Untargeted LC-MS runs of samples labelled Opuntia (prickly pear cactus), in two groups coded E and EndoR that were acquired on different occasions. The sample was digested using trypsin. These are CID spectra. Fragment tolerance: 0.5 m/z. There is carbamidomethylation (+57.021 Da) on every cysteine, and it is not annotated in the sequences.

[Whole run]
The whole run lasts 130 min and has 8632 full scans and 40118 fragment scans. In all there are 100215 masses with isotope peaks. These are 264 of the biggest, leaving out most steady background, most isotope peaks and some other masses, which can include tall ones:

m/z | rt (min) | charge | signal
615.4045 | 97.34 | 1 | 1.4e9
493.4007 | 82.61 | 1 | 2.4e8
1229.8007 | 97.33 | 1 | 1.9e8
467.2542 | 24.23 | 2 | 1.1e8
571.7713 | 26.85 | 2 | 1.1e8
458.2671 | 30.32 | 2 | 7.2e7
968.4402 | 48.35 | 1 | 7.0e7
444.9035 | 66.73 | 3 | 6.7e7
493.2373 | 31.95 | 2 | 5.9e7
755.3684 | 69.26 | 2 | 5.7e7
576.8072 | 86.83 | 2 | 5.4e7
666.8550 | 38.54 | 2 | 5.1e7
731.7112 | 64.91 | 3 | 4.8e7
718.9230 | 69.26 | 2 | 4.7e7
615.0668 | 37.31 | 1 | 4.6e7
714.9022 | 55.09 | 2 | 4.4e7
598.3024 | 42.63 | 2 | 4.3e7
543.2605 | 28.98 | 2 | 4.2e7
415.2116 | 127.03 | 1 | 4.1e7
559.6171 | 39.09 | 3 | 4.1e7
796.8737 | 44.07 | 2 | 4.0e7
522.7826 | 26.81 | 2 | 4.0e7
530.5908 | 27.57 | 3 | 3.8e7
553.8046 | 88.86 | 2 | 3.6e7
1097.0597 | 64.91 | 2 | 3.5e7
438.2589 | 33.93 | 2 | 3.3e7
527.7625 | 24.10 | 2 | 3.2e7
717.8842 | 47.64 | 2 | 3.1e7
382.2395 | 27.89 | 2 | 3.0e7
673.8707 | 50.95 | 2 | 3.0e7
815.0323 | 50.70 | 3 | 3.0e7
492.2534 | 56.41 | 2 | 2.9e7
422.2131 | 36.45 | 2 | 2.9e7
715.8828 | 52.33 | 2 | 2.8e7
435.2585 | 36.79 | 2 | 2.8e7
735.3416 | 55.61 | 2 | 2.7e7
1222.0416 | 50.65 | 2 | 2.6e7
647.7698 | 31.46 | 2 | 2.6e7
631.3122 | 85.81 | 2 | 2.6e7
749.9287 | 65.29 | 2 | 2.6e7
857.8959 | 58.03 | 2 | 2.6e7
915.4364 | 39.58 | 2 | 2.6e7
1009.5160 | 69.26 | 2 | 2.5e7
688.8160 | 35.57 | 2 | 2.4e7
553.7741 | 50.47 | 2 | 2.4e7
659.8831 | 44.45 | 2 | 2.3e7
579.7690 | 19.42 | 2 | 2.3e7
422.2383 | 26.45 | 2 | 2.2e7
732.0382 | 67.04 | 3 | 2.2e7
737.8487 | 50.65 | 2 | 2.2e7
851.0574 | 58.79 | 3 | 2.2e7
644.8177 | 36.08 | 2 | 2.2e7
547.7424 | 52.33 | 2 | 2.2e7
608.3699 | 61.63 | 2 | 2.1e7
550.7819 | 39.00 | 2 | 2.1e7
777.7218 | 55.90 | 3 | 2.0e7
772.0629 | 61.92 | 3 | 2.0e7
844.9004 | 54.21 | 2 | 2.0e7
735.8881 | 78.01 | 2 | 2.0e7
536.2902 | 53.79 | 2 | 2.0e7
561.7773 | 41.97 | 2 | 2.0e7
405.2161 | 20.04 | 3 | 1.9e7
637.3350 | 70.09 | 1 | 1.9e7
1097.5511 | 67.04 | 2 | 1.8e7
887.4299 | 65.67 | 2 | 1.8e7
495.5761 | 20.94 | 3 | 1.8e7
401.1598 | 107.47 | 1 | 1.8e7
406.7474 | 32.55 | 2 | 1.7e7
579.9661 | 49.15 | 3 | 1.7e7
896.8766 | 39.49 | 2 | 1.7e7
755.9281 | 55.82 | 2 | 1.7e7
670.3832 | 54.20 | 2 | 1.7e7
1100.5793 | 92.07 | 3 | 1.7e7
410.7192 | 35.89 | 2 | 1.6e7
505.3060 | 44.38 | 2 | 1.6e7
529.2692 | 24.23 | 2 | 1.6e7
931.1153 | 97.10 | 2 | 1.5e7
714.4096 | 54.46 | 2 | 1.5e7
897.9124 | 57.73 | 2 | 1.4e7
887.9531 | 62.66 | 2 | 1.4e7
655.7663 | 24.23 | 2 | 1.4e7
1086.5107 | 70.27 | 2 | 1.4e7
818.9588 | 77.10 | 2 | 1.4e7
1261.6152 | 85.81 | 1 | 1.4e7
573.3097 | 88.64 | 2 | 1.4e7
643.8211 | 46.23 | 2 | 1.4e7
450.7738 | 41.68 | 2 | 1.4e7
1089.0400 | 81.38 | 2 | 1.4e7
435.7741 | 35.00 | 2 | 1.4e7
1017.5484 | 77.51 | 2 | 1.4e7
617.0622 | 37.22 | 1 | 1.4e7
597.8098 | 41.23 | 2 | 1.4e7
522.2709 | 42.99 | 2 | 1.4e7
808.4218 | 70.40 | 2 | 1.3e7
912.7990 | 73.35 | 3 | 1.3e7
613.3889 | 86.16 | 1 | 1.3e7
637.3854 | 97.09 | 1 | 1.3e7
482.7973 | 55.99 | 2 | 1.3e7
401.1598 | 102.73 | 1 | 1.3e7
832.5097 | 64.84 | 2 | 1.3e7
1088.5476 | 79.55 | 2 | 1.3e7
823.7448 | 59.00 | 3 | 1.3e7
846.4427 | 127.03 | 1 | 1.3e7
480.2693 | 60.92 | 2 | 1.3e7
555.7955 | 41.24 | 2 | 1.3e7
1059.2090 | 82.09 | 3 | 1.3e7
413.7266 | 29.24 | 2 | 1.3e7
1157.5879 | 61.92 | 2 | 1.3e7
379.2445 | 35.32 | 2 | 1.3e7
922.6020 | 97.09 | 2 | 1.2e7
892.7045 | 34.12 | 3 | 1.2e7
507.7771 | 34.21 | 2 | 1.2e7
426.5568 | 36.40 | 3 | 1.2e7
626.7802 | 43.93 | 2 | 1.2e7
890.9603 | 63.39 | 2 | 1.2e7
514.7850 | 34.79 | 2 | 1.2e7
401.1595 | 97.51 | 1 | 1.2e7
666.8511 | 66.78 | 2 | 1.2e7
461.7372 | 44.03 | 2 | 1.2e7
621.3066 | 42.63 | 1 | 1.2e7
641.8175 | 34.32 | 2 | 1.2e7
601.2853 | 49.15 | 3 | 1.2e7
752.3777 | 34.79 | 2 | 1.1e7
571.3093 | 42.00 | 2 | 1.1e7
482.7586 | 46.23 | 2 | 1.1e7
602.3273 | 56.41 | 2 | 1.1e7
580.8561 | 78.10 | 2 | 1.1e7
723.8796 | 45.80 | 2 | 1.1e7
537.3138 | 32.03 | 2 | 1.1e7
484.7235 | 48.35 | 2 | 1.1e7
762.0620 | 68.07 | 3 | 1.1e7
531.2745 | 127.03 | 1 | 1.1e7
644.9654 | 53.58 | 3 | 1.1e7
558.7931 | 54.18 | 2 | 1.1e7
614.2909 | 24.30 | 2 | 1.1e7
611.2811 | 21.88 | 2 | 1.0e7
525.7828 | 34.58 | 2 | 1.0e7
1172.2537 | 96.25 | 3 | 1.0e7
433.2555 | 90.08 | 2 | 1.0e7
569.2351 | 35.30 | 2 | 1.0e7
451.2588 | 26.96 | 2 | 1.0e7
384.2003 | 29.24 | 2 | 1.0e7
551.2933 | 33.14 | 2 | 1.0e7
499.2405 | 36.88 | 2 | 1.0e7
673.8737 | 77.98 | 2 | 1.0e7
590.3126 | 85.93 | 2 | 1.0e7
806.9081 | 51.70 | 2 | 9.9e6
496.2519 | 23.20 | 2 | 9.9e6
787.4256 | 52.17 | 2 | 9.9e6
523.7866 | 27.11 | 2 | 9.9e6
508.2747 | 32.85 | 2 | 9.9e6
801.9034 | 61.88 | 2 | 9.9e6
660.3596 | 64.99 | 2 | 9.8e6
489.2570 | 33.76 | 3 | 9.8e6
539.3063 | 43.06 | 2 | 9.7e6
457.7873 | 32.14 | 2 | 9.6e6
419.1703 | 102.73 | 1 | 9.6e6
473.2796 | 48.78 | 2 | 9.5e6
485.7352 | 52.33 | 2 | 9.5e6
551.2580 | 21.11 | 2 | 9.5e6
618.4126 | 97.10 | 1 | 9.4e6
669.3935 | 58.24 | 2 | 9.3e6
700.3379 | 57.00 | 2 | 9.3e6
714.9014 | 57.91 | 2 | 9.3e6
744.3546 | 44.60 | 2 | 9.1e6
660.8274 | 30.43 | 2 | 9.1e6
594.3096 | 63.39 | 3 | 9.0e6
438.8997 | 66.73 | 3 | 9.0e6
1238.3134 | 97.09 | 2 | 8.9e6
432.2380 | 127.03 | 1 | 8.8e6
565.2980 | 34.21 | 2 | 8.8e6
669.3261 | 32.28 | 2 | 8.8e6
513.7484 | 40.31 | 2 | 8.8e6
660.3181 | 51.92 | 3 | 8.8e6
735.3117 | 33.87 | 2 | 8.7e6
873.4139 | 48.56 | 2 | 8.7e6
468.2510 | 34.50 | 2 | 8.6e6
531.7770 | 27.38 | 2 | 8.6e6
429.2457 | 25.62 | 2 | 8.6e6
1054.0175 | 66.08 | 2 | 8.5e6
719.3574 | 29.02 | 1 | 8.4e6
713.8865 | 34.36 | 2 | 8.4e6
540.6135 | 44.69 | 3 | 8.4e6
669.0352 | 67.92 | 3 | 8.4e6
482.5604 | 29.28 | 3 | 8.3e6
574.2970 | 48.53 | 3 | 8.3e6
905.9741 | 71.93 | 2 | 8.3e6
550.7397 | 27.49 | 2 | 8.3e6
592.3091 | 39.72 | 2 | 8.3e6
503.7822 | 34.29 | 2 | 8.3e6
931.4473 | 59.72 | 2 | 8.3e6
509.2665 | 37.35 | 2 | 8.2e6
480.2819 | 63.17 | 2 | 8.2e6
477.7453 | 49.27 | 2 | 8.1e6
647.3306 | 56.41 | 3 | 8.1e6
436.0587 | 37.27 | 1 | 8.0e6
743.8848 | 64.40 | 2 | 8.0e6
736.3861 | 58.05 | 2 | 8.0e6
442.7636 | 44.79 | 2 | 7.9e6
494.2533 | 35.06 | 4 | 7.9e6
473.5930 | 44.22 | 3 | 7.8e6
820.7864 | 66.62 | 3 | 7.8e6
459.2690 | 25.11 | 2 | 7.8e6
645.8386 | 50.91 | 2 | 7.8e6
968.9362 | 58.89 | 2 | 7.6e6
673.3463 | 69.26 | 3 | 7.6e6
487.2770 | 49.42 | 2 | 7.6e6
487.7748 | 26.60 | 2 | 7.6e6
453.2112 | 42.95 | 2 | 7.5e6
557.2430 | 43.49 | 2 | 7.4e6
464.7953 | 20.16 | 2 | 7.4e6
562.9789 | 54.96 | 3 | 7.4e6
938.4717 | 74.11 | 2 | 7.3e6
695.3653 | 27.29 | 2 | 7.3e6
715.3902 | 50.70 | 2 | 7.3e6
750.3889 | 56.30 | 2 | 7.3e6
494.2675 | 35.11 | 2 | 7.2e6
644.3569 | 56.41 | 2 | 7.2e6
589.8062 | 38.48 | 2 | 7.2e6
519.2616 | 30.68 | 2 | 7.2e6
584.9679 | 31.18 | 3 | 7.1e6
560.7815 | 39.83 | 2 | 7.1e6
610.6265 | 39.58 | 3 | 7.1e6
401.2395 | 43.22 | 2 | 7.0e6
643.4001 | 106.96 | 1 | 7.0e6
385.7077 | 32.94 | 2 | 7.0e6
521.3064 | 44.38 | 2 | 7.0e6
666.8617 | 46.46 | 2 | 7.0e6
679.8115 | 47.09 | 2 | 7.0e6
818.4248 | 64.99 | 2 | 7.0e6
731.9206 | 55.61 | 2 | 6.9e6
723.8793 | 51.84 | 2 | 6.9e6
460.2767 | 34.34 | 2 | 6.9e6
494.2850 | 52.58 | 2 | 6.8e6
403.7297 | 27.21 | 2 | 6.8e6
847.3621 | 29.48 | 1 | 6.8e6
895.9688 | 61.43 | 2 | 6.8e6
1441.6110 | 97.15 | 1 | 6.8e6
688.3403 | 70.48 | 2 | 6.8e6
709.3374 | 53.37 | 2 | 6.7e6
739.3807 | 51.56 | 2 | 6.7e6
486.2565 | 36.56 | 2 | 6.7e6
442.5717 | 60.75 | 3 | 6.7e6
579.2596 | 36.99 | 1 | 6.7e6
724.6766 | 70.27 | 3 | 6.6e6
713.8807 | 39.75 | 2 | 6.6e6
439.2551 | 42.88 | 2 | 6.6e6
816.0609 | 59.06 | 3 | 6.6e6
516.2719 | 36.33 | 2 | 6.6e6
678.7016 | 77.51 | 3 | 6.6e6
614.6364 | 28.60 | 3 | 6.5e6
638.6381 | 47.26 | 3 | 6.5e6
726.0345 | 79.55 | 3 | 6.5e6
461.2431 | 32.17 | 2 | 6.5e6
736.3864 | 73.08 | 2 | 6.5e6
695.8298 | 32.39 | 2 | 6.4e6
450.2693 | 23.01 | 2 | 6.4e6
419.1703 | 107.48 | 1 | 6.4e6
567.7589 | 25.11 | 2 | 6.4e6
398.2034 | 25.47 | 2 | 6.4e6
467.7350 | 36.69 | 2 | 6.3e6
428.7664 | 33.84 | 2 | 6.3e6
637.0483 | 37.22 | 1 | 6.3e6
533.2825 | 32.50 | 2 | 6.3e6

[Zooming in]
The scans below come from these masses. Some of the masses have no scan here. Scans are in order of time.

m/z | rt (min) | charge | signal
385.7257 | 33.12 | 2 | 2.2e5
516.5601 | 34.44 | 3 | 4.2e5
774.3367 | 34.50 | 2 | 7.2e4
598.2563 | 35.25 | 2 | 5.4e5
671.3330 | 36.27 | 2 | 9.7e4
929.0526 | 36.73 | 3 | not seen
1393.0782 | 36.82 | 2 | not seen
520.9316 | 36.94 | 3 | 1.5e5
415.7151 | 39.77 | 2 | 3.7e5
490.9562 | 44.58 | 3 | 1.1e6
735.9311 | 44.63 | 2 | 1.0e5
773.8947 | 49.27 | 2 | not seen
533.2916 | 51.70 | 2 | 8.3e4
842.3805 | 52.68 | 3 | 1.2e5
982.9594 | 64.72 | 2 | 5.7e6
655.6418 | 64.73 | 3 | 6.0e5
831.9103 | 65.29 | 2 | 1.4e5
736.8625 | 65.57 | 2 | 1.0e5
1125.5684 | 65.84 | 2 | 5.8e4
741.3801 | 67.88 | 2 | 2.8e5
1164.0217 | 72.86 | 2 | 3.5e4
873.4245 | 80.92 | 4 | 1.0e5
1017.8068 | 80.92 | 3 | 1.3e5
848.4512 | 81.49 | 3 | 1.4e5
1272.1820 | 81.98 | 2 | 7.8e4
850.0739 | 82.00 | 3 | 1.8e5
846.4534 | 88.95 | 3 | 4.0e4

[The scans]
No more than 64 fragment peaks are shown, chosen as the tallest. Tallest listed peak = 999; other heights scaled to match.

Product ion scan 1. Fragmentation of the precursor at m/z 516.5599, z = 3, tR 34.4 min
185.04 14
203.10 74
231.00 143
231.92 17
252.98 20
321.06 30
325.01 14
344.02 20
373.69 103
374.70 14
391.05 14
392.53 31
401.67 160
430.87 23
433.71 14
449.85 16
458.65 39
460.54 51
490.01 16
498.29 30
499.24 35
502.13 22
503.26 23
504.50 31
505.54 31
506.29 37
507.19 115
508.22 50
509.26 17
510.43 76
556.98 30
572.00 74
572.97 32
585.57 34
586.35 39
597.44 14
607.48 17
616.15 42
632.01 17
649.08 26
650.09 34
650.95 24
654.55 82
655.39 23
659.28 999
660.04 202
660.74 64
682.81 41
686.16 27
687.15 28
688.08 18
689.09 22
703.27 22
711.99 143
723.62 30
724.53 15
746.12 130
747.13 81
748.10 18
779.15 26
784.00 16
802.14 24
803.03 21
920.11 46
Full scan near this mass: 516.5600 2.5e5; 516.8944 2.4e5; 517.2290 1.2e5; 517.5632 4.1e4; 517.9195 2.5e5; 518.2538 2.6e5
Top candidate: TEFGHDDPPEFEK - 0.99
Interpreted peaks: 649.08 (y5), 746.12 (y6), 373.69 (y6^2+), 585.57 (y10^2+), 659.28 (y11^2+), 723.62 (y12^2+), 231.00 (b2), 572.00 (b5), 687.15 (b6), 344.02 (b6^2+), 802.14 (b7), 401.67 (b7^2+), 572.97 (b5 isotope), 747.13 (y6 isotope)

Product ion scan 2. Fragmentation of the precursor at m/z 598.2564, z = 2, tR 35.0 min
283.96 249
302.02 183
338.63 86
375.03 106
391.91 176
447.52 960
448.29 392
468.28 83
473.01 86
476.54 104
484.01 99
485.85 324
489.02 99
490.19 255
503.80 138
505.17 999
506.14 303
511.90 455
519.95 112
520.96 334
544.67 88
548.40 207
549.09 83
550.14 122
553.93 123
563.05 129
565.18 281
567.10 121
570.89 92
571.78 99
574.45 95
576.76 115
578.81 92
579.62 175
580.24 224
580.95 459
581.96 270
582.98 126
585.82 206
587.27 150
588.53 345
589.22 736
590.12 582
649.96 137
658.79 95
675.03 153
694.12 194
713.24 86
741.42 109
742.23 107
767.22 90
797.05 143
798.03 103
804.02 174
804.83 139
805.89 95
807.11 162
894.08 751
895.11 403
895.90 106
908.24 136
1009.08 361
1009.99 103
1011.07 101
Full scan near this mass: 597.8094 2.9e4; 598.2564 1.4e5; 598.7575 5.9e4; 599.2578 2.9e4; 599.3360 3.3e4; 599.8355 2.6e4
Top candidate: VSDPFEEGCR - 0.99
Interpreted peaks: 391.91 (y3), 520.96 (y4), 649.96 (y5), 797.05 (y6), 894.08 (y7), 447.52 (y7^2+), 1009.08 (y8), 505.17 (y8^2+), 302.02 (b3), 675.03 (b6), 804.02 (b7), 283.96 (b3-H2O), 589.22 (prec-H2O^2+), 895.11 (y7 isotope), 1009.99 (y8 isotope)

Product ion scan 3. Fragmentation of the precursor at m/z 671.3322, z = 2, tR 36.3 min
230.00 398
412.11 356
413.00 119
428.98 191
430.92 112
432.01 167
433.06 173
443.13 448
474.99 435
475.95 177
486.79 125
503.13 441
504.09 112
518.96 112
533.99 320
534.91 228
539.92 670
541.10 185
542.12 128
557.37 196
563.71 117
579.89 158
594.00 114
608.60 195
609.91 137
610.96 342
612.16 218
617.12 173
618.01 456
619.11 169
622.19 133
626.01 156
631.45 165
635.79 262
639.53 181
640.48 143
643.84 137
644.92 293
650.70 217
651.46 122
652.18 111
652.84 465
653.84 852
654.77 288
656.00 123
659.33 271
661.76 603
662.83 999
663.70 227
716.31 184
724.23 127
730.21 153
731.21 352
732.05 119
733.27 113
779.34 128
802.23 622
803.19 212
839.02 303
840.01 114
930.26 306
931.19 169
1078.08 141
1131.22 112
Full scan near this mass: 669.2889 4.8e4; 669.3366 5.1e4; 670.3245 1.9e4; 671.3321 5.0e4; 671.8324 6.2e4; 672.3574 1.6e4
Top candidate: (-17.03)-QYHQALDASVAR - 0.99
Interpreted peaks: 432.01 (y4), 503.13 (y5), 618.01 (y6), 731.21 (y7), 802.23 (y8), 930.26 (y9), 533.99 (y10^2+), 412.11 (b3), 539.92 (b4), 610.96 (b5), 724.23 (b6), 839.02 (b7), 594.00 (b5-NH3), 413.00 (b3 isotope), 504.09 (y5 isotope), 541.10 (b4 isotope), 619.11 (y6 isotope), 732.05 (y7 isotope), 803.19 (y8 isotope), 840.01 (b7 isotope), 931.19 (y9 isotope)

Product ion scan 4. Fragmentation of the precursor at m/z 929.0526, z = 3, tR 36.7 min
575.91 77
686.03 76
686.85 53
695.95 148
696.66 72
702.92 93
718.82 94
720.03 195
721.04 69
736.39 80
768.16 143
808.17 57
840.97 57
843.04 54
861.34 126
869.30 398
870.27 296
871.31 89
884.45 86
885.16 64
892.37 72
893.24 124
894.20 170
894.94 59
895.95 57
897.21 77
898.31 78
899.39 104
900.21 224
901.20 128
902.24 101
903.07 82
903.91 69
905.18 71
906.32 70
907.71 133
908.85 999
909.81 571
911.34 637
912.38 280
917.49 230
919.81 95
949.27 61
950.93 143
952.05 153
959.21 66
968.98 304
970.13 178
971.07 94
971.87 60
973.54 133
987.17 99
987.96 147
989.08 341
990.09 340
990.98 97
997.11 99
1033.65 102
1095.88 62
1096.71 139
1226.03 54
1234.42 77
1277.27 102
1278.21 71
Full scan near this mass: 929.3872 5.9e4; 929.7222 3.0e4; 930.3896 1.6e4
Top candidate: SETGGYGSTEPGQYGSETGGYGSTEGNR - 0.80
Interpreted peaks: 768.16 (y15^2+), 908.85 (y18^2+), 973.54 (y19^2+), 1095.88 (y22^2+), 736.39 (b15^2+), 894.94 (b18^2+), 952.05 (b20^2+), 1033.65 (b21^2+)

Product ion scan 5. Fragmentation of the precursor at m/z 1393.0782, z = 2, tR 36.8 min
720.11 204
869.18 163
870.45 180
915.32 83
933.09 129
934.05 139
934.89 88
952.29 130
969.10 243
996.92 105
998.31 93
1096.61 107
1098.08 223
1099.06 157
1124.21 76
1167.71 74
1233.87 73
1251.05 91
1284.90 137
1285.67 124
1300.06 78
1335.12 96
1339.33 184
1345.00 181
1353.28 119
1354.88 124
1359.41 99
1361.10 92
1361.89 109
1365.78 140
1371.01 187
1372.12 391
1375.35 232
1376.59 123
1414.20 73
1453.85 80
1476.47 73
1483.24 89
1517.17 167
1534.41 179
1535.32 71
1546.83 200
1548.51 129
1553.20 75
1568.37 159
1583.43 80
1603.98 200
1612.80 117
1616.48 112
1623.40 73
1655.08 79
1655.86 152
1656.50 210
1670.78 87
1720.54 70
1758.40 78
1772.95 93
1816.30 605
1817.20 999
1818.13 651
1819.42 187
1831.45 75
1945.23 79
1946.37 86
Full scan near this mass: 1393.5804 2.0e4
Top candidate: SETGGYGSTEPGQYGSETGGYGSTEGNR - 0.35
Interpreted peaks: 720.11 (y7), 1098.08 (y11), 1534.41 (y15), 1816.30 (y18), 1284.90 (y26^2+), 969.10 (b10), 1251.05 (b13), 1414.20 (b14), 1353.28 (y14-H2O), 1099.06 (y11 isotope), 1535.32 (y15 isotope)

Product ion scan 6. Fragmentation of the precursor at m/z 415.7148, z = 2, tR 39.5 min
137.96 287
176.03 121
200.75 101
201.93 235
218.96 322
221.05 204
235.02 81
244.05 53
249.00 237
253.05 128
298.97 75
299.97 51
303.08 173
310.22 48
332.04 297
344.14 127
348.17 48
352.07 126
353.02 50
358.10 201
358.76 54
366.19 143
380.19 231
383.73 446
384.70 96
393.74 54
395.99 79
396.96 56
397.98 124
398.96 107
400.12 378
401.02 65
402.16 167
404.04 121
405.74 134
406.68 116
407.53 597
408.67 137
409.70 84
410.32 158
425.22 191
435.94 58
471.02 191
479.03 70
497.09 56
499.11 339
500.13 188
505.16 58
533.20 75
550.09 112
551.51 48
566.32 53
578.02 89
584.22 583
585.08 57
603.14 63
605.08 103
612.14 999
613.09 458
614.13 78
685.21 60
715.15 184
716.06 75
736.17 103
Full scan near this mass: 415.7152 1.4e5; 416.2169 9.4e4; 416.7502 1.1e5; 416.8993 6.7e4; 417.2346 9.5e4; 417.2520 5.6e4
Top candidate: AM(+15.99)LFVHP - 0.99
Interpreted peaks: 253.05 (y2), 352.07 (y3), 499.11 (y4), 612.14 (y5), 380.19 (y6^2+), 218.96 (b2), 332.04 (b3), 479.03 (b4), 715.15 (b6), 235.02 (y2-H2O), 407.53 (prec-NH3^2+), 613.09 (y5 isotope), 716.06 (b6 isotope)

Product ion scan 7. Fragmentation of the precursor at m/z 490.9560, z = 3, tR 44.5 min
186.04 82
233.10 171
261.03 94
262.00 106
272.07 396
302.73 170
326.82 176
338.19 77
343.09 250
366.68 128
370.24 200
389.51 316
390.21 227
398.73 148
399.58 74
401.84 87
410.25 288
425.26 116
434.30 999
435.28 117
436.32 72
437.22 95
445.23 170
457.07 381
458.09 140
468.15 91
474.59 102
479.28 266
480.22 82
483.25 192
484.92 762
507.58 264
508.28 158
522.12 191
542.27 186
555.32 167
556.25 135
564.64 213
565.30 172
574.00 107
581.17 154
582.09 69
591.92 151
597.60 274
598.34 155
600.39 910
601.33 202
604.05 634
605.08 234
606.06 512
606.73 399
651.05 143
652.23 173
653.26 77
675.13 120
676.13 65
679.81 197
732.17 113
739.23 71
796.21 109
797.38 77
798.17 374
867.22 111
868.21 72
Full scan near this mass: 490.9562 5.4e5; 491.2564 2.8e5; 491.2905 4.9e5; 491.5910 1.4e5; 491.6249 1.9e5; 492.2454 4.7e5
Top candidate: RLVVIASGAFNAPR - 0.99
Interpreted peaks: 272.07 (y2), 343.09 (y3), 457.07 (y4), 604.05 (y5), 302.73 (y5^2+), 675.13 (y6), 338.19 (y6^2+), 732.17 (y7), 366.68 (y7^2+), 410.25 (y8^2+), 468.15 (b4), 581.17 (b5), 652.23 (b6), 326.82 (b6^2+), 739.23 (b7), 370.24 (b7^2+), 398.73 (b8^2+), 434.30 (b9^2+), 564.64 (b11^2+), 600.39 (b12^2+), 484.92 (prec-H2O^3+), 458.09 (y4 isotope), 582.09 (b5 isotope), 605.08 (y5 isotope), 653.26 (b6 isotope), 676.13 (y6 isotope)

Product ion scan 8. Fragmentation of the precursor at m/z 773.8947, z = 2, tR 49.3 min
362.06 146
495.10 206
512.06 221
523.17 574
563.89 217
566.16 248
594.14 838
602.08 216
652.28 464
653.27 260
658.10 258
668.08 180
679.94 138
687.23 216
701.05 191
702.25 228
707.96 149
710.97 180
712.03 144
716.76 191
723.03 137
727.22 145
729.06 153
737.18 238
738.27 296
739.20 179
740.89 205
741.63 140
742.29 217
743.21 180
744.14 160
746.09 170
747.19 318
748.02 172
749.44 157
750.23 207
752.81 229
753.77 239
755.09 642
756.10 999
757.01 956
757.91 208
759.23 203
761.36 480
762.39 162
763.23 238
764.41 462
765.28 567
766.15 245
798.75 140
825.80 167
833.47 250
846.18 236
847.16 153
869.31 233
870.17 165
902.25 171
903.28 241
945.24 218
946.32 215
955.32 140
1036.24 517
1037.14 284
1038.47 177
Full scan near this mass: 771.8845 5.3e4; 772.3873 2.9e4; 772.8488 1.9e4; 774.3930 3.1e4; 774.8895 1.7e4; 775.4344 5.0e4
Top candidate: MIEEVVNQELNTK - 0.55
Interpreted peaks: 362.06 (y3), 523.17 (y9^2+), 652.28 (y11^2+), 765.28 (prec-H2O^2+)

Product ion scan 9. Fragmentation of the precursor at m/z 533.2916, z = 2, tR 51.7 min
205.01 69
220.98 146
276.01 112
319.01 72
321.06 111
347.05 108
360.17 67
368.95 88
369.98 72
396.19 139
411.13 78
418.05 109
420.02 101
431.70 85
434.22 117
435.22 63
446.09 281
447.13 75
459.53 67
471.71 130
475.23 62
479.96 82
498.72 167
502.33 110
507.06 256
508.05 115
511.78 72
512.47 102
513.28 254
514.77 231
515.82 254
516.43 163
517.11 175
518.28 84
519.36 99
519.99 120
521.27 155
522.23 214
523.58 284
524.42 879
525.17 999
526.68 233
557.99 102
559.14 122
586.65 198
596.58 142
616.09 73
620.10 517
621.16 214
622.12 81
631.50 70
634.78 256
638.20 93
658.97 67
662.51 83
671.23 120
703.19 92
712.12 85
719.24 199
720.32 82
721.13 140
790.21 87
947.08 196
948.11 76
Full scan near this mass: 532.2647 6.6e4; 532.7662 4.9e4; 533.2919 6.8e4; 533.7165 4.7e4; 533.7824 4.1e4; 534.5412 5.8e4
Top candidate: FGAAVLSCLK - 0.85
Interpreted peaks: 420.02 (y3), 507.06 (y4), 620.10 (y5), 719.24 (y6), 360.17 (y6^2+), 790.21 (y7), 459.53 (y9^2+), 205.01 (b2), 276.01 (b3), 347.05 (b4), 446.09 (b5), 559.14 (b6), 319.01 (a4), 524.42 (prec-H2O^2+), 525.17 (prec-NH3^2+), 447.13 (b5 isotope), 508.05 (y4 isotope), 621.16 (y5 isotope), 720.32 (y6 isotope)

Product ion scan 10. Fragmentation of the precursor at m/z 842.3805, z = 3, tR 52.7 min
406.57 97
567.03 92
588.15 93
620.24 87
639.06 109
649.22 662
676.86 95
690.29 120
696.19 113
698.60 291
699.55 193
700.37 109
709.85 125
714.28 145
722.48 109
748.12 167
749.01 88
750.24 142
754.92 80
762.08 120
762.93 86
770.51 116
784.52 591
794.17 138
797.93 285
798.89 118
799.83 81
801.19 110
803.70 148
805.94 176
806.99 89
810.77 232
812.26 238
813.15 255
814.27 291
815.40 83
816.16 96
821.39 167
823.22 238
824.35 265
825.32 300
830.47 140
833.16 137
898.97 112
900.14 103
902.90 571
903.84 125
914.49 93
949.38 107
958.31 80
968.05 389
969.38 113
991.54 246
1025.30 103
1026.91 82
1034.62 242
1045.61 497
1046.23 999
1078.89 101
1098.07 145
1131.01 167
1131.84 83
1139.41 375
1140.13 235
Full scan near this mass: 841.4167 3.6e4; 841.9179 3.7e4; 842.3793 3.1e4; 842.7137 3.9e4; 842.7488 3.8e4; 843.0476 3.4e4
Top candidate: EGESGQICRLRPPDDDDCHLR - 0.20 or YTSVTLEHGM(+15.99)CPSFSPQPEWR - 0.20
Interpreted peaks (first sequence): 1045.61 (y8), 620.24 (y10^2+), 698.60 (y11^2+), 754.92 (y12^2+), 833.16 (y13^2+), 969.38 (y15^2+), 588.15 (b6), 784.52 (b20^3+)

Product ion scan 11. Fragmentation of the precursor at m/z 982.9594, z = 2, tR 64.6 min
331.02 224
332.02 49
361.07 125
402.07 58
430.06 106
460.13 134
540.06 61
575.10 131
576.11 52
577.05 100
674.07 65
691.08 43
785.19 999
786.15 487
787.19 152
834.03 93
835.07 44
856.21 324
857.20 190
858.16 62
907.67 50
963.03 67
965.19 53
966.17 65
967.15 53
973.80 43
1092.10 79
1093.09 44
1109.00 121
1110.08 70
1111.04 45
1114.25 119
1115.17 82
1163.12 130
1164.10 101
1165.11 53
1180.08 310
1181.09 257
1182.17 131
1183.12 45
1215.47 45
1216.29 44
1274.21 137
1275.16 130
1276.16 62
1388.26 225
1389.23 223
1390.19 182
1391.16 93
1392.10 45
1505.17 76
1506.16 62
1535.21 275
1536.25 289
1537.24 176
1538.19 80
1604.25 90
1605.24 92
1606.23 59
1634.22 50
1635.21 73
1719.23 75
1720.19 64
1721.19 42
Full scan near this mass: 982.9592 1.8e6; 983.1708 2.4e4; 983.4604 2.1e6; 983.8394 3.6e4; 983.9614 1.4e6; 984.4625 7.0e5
Top candidate: CGLVFNCEEAPLDVDVK - 0.99
Interpreted peaks: 361.07 (y3), 460.13 (y4), 575.10 (y5), 785.19 (y7), 856.21 (y8), 1114.25 (y10), 1274.21 (y11), 1388.26 (y12), 1535.21 (y13), 331.02 (b3), 430.06 (b4), 577.05 (b5), 691.08 (b6), 1109.00 (b9), 1180.08 (b10), 1505.17 (b13), 1604.25 (b14), 674.07 (b6-NH3), 834.03 (b7-NH3), 963.03 (b8-NH3), 1092.10 (b9-NH3), 1163.12 (b10-NH3), 402.07 (a4), 973.80 (prec-H2O^2+), 576.11 (y5 isotope), 786.15 (y7 isotope), 835.07 (b7-NH3 isotope), 857.20 (y8 isotope), 1093.09 (b9-NH3 isotope), 1110.08 (b9 isotope), 1115.17 (y10 isotope), 1164.10 (b10-NH3 isotope), 1181.09 (b10 isotope), 1275.16 (y11 isotope), 1389.23 (y12 isotope), 1506.16 (b13 isotope), 1536.25 (y13 isotope), 1605.24 (b14 isotope)

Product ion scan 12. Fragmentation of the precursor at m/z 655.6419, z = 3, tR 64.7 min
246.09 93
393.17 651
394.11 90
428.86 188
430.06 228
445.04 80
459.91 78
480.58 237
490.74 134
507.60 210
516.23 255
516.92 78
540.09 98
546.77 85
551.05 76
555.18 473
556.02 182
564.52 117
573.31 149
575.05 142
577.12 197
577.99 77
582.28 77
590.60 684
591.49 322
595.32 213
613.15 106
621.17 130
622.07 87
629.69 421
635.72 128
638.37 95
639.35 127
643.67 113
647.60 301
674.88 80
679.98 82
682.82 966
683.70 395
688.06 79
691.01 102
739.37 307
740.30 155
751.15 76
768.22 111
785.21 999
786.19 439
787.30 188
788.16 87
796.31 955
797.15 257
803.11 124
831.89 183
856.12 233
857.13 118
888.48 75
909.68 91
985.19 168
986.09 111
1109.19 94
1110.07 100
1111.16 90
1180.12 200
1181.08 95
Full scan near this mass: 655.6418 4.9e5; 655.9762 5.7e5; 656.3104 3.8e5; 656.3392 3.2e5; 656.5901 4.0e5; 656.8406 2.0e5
The same neutral mass as scan 11, in a different charge state and at about the same time. Recurring here: scan 11's b4, b5, b6, b9, y4, y5 and y7.
Top candidate: CGLVFNCEEAPLDVDVK - 0.99
Interpreted peaks: 246.09 (y2), 459.91 (y4), 575.05 (y5), 688.06 (y6), 785.21 (y7), 393.17 (y7^2+), 428.86 (y8^2+), 985.19 (y9), 430.06 (b4), 577.12 (b5), 691.01 (b6), 490.74 (b8^2+), 1109.19 (b9), 555.18 (b9^2+), 590.60 (b10^2+), 639.35 (b11^2+), 909.68 (b16^2+), 768.22 (y13^2+ or y7-NH3), 577.99 (b5 isotope), 786.19 (y7 isotope), 986.09 (y9 isotope)

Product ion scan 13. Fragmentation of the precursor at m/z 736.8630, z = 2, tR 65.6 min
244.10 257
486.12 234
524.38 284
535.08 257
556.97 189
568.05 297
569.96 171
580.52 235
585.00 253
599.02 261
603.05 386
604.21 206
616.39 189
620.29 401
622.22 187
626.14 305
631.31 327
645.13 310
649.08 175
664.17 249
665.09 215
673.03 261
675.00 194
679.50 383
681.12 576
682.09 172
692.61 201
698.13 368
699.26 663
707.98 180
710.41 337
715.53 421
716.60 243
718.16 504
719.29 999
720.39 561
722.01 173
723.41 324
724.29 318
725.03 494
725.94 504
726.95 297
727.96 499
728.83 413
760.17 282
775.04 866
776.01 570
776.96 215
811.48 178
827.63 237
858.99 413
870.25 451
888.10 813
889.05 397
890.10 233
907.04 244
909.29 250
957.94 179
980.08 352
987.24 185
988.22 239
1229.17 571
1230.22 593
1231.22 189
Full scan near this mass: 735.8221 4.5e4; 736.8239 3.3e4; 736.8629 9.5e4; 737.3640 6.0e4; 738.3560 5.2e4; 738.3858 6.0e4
Top candidate: ANNWVIGDPFDPK - 0.99
Interpreted peaks: 244.10 (y2), 603.05 (y5), 718.16 (y6), 775.04 (y7), 888.10 (y8), 987.24 (y9), 486.12 (b4), 585.00 (b5), 698.13 (b6), 870.25 (b8), 1229.17 (b11), 568.05 (b5-NH3), 556.97 (a5), 727.96 (prec-H2O^2+), 889.05 (y8 isotope)

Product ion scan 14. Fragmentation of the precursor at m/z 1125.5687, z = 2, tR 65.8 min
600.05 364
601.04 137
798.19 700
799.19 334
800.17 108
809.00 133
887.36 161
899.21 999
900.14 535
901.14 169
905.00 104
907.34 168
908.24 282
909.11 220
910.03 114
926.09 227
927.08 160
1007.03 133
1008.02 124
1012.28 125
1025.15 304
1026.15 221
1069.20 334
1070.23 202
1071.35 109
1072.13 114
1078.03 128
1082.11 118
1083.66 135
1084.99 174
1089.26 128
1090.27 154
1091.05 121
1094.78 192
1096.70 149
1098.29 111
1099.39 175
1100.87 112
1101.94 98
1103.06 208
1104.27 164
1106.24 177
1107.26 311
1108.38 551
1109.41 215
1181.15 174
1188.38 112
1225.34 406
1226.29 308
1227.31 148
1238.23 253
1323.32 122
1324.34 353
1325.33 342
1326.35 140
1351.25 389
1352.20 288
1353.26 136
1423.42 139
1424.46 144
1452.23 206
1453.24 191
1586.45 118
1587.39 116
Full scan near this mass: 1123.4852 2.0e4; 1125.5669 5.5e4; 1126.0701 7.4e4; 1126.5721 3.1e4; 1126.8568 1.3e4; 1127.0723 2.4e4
Top candidate: EAQDGYYVVVGGITPTPLGEGK - 0.90
Interpreted peaks: 600.05 (y6), 798.19 (y8), 899.21 (y9), 1012.28 (y10), 1069.20 (y11), 1225.34 (y13), 1324.34 (y14), 1423.42 (y15), 1586.45 (y16), 926.09 (b8), 1025.15 (b9), 1181.15 (b11), 1238.23 (b12), 1351.25 (b13), 809.00 (b7-H2O), 1106.24 (b10-H2O), 1107.26 (b10-NH3), 1323.32 (a13), 601.04 (y6 isotope), 799.19 (y8 isotope), 900.14 (y9 isotope), 927.08 (b8 isotope), 1026.15 (b9 isotope), 1070.23 (y11 isotope), 1226.29 (y13 isotope), 1325.33 (y14 isotope), 1352.20 (b13 isotope), 1587.39 (y16 isotope)

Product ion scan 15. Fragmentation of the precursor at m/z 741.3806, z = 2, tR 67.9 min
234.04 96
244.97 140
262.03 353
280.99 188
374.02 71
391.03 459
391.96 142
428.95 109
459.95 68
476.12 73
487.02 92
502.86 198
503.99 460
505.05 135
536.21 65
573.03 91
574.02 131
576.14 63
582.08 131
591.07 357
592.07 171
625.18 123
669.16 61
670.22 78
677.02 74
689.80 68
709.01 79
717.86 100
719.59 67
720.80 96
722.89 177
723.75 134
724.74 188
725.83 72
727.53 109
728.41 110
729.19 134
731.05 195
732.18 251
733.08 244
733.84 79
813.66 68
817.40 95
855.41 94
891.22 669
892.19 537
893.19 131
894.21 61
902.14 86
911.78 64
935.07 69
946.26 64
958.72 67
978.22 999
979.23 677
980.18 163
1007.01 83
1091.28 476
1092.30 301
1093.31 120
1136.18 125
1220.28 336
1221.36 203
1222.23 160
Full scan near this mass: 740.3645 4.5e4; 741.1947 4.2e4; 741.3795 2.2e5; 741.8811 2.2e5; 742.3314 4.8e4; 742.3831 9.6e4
Top candidate: NFELSPEEYILK - 0.99
Interpreted peaks: 536.21 (y4), 891.22 (y7), 978.22 (y8), 1091.28 (y9), 1220.28 (y10), 262.03 (b2), 391.03 (b3), 503.99 (b4), 591.07 (b5), 946.26 (b8), 244.97 (b2-NH3), 374.02 (b3-NH3), 487.02 (b4-NH3), 573.03 (b5-H2O), 574.02 (b5-NH3), 670.22 (b6-H2O), 234.04 (a2), 476.12 (a4), 732.18 (prec-H2O^2+), 391.96 (b3 isotope), 505.05 (b4 isotope), 592.07 (b5 isotope), 979.23 (y8 isotope), 1092.30 (y9 isotope), 1221.36 (y10 isotope)

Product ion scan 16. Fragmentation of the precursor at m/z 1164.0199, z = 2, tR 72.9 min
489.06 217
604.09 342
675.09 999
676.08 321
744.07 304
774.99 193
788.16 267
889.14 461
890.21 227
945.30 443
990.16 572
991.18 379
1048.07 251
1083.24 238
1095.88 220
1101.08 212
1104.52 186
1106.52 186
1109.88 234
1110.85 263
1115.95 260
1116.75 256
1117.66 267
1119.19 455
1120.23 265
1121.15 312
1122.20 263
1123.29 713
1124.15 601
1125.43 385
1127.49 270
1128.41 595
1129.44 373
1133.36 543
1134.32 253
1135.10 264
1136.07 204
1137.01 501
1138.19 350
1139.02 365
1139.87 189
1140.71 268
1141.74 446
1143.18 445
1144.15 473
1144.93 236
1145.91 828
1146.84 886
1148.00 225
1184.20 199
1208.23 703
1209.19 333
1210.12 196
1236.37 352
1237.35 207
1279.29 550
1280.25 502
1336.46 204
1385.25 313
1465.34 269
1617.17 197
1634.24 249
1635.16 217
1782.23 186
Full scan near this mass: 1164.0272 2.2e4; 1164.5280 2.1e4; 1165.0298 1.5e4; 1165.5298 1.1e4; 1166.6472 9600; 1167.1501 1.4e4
Top candidate: TTDDINDSWASMTTIADLNDK - 0.99
Interpreted peaks: 489.06 (y4), 604.09 (y5), 675.09 (y6), 788.16 (y7), 889.14 (y8), 990.16 (y9), 1121.15 (y10), 1208.23 (y11), 1279.29 (y12), 1465.34 (y13), 774.99 (b7), 1048.07 (b9), 1119.19 (b10), 1101.08 (b10-H2O), 676.08 (y6 isotope), 890.21 (y8 isotope), 991.18 (y9 isotope), 1120.23 (b10 isotope), 1122.20 (y10 isotope), 1209.19 (y11 isotope), 1280.25 (y12 isotope)

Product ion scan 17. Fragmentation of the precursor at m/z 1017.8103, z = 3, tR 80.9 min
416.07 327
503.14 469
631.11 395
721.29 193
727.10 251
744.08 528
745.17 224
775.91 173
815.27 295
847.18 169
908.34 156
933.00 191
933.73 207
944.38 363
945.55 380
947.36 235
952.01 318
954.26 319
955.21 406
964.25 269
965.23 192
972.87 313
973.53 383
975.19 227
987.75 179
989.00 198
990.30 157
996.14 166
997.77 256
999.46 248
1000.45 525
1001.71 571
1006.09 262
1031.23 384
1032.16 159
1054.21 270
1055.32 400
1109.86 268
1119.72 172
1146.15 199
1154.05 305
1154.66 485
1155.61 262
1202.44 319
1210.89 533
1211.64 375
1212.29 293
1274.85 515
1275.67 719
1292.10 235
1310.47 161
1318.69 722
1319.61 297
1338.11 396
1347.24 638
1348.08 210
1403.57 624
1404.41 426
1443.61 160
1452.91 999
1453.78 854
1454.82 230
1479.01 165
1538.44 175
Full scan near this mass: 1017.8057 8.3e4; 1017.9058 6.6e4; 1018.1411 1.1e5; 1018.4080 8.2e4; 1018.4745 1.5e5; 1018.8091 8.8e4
Top candidate: HFDCAADYQNEAEVGEALSEAIQSGLVK - 0.99
Interpreted peaks: 416.07 (y4), 503.14 (y5), 744.08 (y7), 944.38 (y9), 1031.23 (y10), 972.87 (y19^2+), 954.26 (b17^2+), 1054.21 (b19^2+), 1154.66 (b21^2+), 1274.85 (b23^2+), 1318.69 (b24^2+), 1347.24 (b25^2+), 1403.57 (b26^2+), 1452.91 (b27^2+), 631.11 (y6 or b5), 815.27 (y8 or y16^2+), 1210.89 (y23^2+ or b22^2+), 745.17 (y7 isotope), 1032.16 (y10 isotope)

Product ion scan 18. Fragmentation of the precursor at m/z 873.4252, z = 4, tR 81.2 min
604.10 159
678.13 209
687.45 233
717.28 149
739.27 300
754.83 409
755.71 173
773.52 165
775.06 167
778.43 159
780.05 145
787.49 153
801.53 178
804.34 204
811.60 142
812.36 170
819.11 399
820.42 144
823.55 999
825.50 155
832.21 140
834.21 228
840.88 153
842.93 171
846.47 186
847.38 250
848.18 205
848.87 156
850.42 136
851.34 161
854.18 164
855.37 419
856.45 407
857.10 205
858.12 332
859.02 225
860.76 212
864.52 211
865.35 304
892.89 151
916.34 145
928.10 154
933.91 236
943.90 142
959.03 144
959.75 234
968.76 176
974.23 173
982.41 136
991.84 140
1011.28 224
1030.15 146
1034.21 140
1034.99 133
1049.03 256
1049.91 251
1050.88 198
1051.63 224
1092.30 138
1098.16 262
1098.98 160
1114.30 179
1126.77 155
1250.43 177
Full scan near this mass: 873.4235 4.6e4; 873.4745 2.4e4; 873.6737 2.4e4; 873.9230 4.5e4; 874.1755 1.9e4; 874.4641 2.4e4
Top candidate: not identified

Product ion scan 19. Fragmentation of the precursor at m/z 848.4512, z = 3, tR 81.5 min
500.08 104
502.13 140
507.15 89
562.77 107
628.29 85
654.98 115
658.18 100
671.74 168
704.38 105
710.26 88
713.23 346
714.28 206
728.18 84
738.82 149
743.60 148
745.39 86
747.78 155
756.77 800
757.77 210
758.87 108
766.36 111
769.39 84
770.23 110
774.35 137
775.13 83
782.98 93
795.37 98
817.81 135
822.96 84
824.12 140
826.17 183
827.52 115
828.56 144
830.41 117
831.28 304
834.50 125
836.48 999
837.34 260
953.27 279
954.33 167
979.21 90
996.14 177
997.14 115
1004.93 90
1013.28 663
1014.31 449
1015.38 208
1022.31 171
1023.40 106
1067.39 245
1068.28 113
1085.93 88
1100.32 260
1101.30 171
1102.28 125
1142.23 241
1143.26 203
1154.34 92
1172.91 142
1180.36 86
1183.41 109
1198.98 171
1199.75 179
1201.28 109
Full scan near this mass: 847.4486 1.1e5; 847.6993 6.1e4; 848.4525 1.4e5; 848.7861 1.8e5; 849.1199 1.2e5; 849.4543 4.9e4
Top candidate: SINNANVLAVAGMSTSPETAIEILK - 0.90
Interpreted peaks: 502.13 (y4), 1013.28 (y9), 1100.32 (y10), 1201.28 (y11), 710.26 (y13^2+), 738.82 (y14^2+), 774.35 (y15^2+), 1022.31 (y20^2+), 500.08 (b5), 826.17 (b8), 1067.39 (b11), 562.77 (b12^2+), 628.29 (b13^2+), 671.74 (b14^2+), 1085.93 (b22^2+), 1198.98 (b24^2+), 756.77 (b16-H2O^2+), 713.23 (b7 or b15-H2O^2+), 1014.31 (y9 isotope), 1068.28 (b11 isotope), 1101.30 (y10 isotope)

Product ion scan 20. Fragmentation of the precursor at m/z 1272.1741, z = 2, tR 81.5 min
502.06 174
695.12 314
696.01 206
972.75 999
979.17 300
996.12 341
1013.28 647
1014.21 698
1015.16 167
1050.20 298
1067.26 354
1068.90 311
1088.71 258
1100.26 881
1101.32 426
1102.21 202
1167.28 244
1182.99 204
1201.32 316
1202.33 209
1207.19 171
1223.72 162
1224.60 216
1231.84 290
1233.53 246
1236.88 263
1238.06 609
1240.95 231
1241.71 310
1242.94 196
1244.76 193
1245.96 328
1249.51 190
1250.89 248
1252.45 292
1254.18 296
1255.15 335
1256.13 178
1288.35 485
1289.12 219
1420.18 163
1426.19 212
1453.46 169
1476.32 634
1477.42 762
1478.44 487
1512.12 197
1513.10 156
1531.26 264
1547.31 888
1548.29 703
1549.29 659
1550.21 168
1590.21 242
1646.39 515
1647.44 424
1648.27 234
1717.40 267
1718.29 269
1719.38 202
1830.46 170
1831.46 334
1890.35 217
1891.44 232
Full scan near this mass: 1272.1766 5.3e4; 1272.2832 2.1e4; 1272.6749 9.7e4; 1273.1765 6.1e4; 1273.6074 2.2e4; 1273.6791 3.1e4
The same neutral mass as scan 19, at another charge and at about the same time. The peaks in common include that scan's b11, y4, y9, y10 and y11.
Top candidate: SINNANVLAVAGMSTSPETAIEILK - 0.90
Interpreted peaks: 502.06 (y4), 1013.28 (y9), 1100.26 (y10), 1201.32 (y11), 1288.35 (y12), 1476.32 (y14), 1547.31 (y15), 1646.39 (y16), 996.12 (b10), 1067.26 (b11), 695.12 (b7-H2O), 979.17 (b10-NH3), 1050.20 (b11-NH3), 1101.32 (y10 isotope), 1202.33 (y11 isotope), 1548.29 (y15 isotope), 1647.44 (y16 isotope)

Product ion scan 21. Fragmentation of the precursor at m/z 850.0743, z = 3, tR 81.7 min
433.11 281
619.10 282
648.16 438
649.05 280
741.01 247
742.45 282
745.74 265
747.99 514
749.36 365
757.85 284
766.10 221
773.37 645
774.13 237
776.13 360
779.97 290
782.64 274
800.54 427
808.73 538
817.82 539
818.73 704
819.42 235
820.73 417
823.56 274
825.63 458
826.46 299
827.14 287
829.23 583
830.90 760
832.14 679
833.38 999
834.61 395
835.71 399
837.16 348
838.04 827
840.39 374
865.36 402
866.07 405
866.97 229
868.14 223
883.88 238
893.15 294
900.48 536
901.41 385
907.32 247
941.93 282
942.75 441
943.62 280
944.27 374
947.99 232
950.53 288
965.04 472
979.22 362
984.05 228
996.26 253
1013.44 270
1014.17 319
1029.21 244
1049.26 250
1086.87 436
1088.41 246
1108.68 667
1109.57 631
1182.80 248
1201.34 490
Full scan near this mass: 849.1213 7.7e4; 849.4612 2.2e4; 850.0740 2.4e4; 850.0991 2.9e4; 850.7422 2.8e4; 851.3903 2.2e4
Top candidate: AIELDTESDGSEVQAALAEWTGQK - 0.60
Interpreted peaks: 433.11 (y4), 619.10 (y5), 819.42 (y7), 1182.80 (y22^2+), 773.37 (b15^2+), 808.73 (b16^2+), 865.36 (b17^2+), 1013.44 (b10-H2O)

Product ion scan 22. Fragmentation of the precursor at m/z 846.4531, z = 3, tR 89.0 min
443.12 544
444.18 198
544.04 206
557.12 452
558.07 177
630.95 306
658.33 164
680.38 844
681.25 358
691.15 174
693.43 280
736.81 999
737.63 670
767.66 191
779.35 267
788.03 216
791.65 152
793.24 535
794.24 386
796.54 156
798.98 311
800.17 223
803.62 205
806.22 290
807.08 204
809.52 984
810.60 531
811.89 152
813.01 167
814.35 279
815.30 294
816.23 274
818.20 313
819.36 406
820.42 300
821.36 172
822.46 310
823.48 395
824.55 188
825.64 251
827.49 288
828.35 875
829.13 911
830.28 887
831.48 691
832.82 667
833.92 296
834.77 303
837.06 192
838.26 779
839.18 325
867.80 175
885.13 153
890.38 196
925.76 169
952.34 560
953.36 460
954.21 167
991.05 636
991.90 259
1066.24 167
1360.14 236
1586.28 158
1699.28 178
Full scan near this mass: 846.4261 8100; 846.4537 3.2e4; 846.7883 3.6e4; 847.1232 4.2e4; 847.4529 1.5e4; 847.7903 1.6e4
Top candidate: ALMDINENPVYVLLNPAINPAQK - 0.90
Interpreted peaks: 443.12 (y4), 557.12 (y5), 838.26 (y8), 952.34 (y9), 819.36 (y15^2+), 544.04 (b5), 658.33 (b6), 630.95 (b11^2+), 680.38 (b12^2+), 736.81 (b13^2+), 793.24 (b14^2+), 991.05 (b18^2+), 444.18 (y4 isotope), 558.07 (y5 isotope), 839.18 (y8 isotope)

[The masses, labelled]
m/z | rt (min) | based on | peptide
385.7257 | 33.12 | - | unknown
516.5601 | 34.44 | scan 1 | TEFGHDDPPEFEK
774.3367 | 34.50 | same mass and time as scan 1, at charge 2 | TEFGHDDPPEFEK
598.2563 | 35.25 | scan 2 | VSDPFEEGCR
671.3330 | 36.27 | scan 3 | (-17.03)-QYHQALDASVAR
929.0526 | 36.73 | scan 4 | SETGGYGSTEPGQYGSETGGYGSTEGNR (uncertain)
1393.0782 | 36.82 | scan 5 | SETGGYGSTEPGQYGSETGGYGSTEGNR (only a guess)
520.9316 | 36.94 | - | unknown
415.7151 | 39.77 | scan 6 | AM(+15.99)LFVHP
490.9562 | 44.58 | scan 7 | RLVVIASGAFNAPR
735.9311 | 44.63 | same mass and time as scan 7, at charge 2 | RLVVIASGAFNAPR
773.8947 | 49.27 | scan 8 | MIEEVVNQELNTK (uncertain)
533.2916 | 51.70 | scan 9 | FGAAVLSCLK
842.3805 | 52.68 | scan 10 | EGESGQICRLRPPDDDDCHLR (only a guess)
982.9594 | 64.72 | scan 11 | CGLVFNCEEAPLDVDVK
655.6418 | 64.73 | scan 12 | CGLVFNCEEAPLDVDVK
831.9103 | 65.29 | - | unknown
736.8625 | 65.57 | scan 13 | ANNWVIGDPFDPK
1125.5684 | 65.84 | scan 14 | EAQDGYYVVVGGITPTPLGEGK
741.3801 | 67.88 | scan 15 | NFELSPEEYILK
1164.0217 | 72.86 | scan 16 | TTDDINDSWASMTTIADLNDK
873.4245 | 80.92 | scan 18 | unknown
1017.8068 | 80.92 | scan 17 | HFDCAADYQNEAEVGEALSEAIQSGLVK
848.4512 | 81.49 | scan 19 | SINNANVLAVAGMSTSPETAIEILK
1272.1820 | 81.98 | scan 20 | SINNANVLAVAGMSTSPETAIEILK
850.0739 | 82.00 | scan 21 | AIELDTESDGSEVQAALAEWTGQK (uncertain)
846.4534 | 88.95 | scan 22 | ALMDINENPVYVLLNPAINPAQK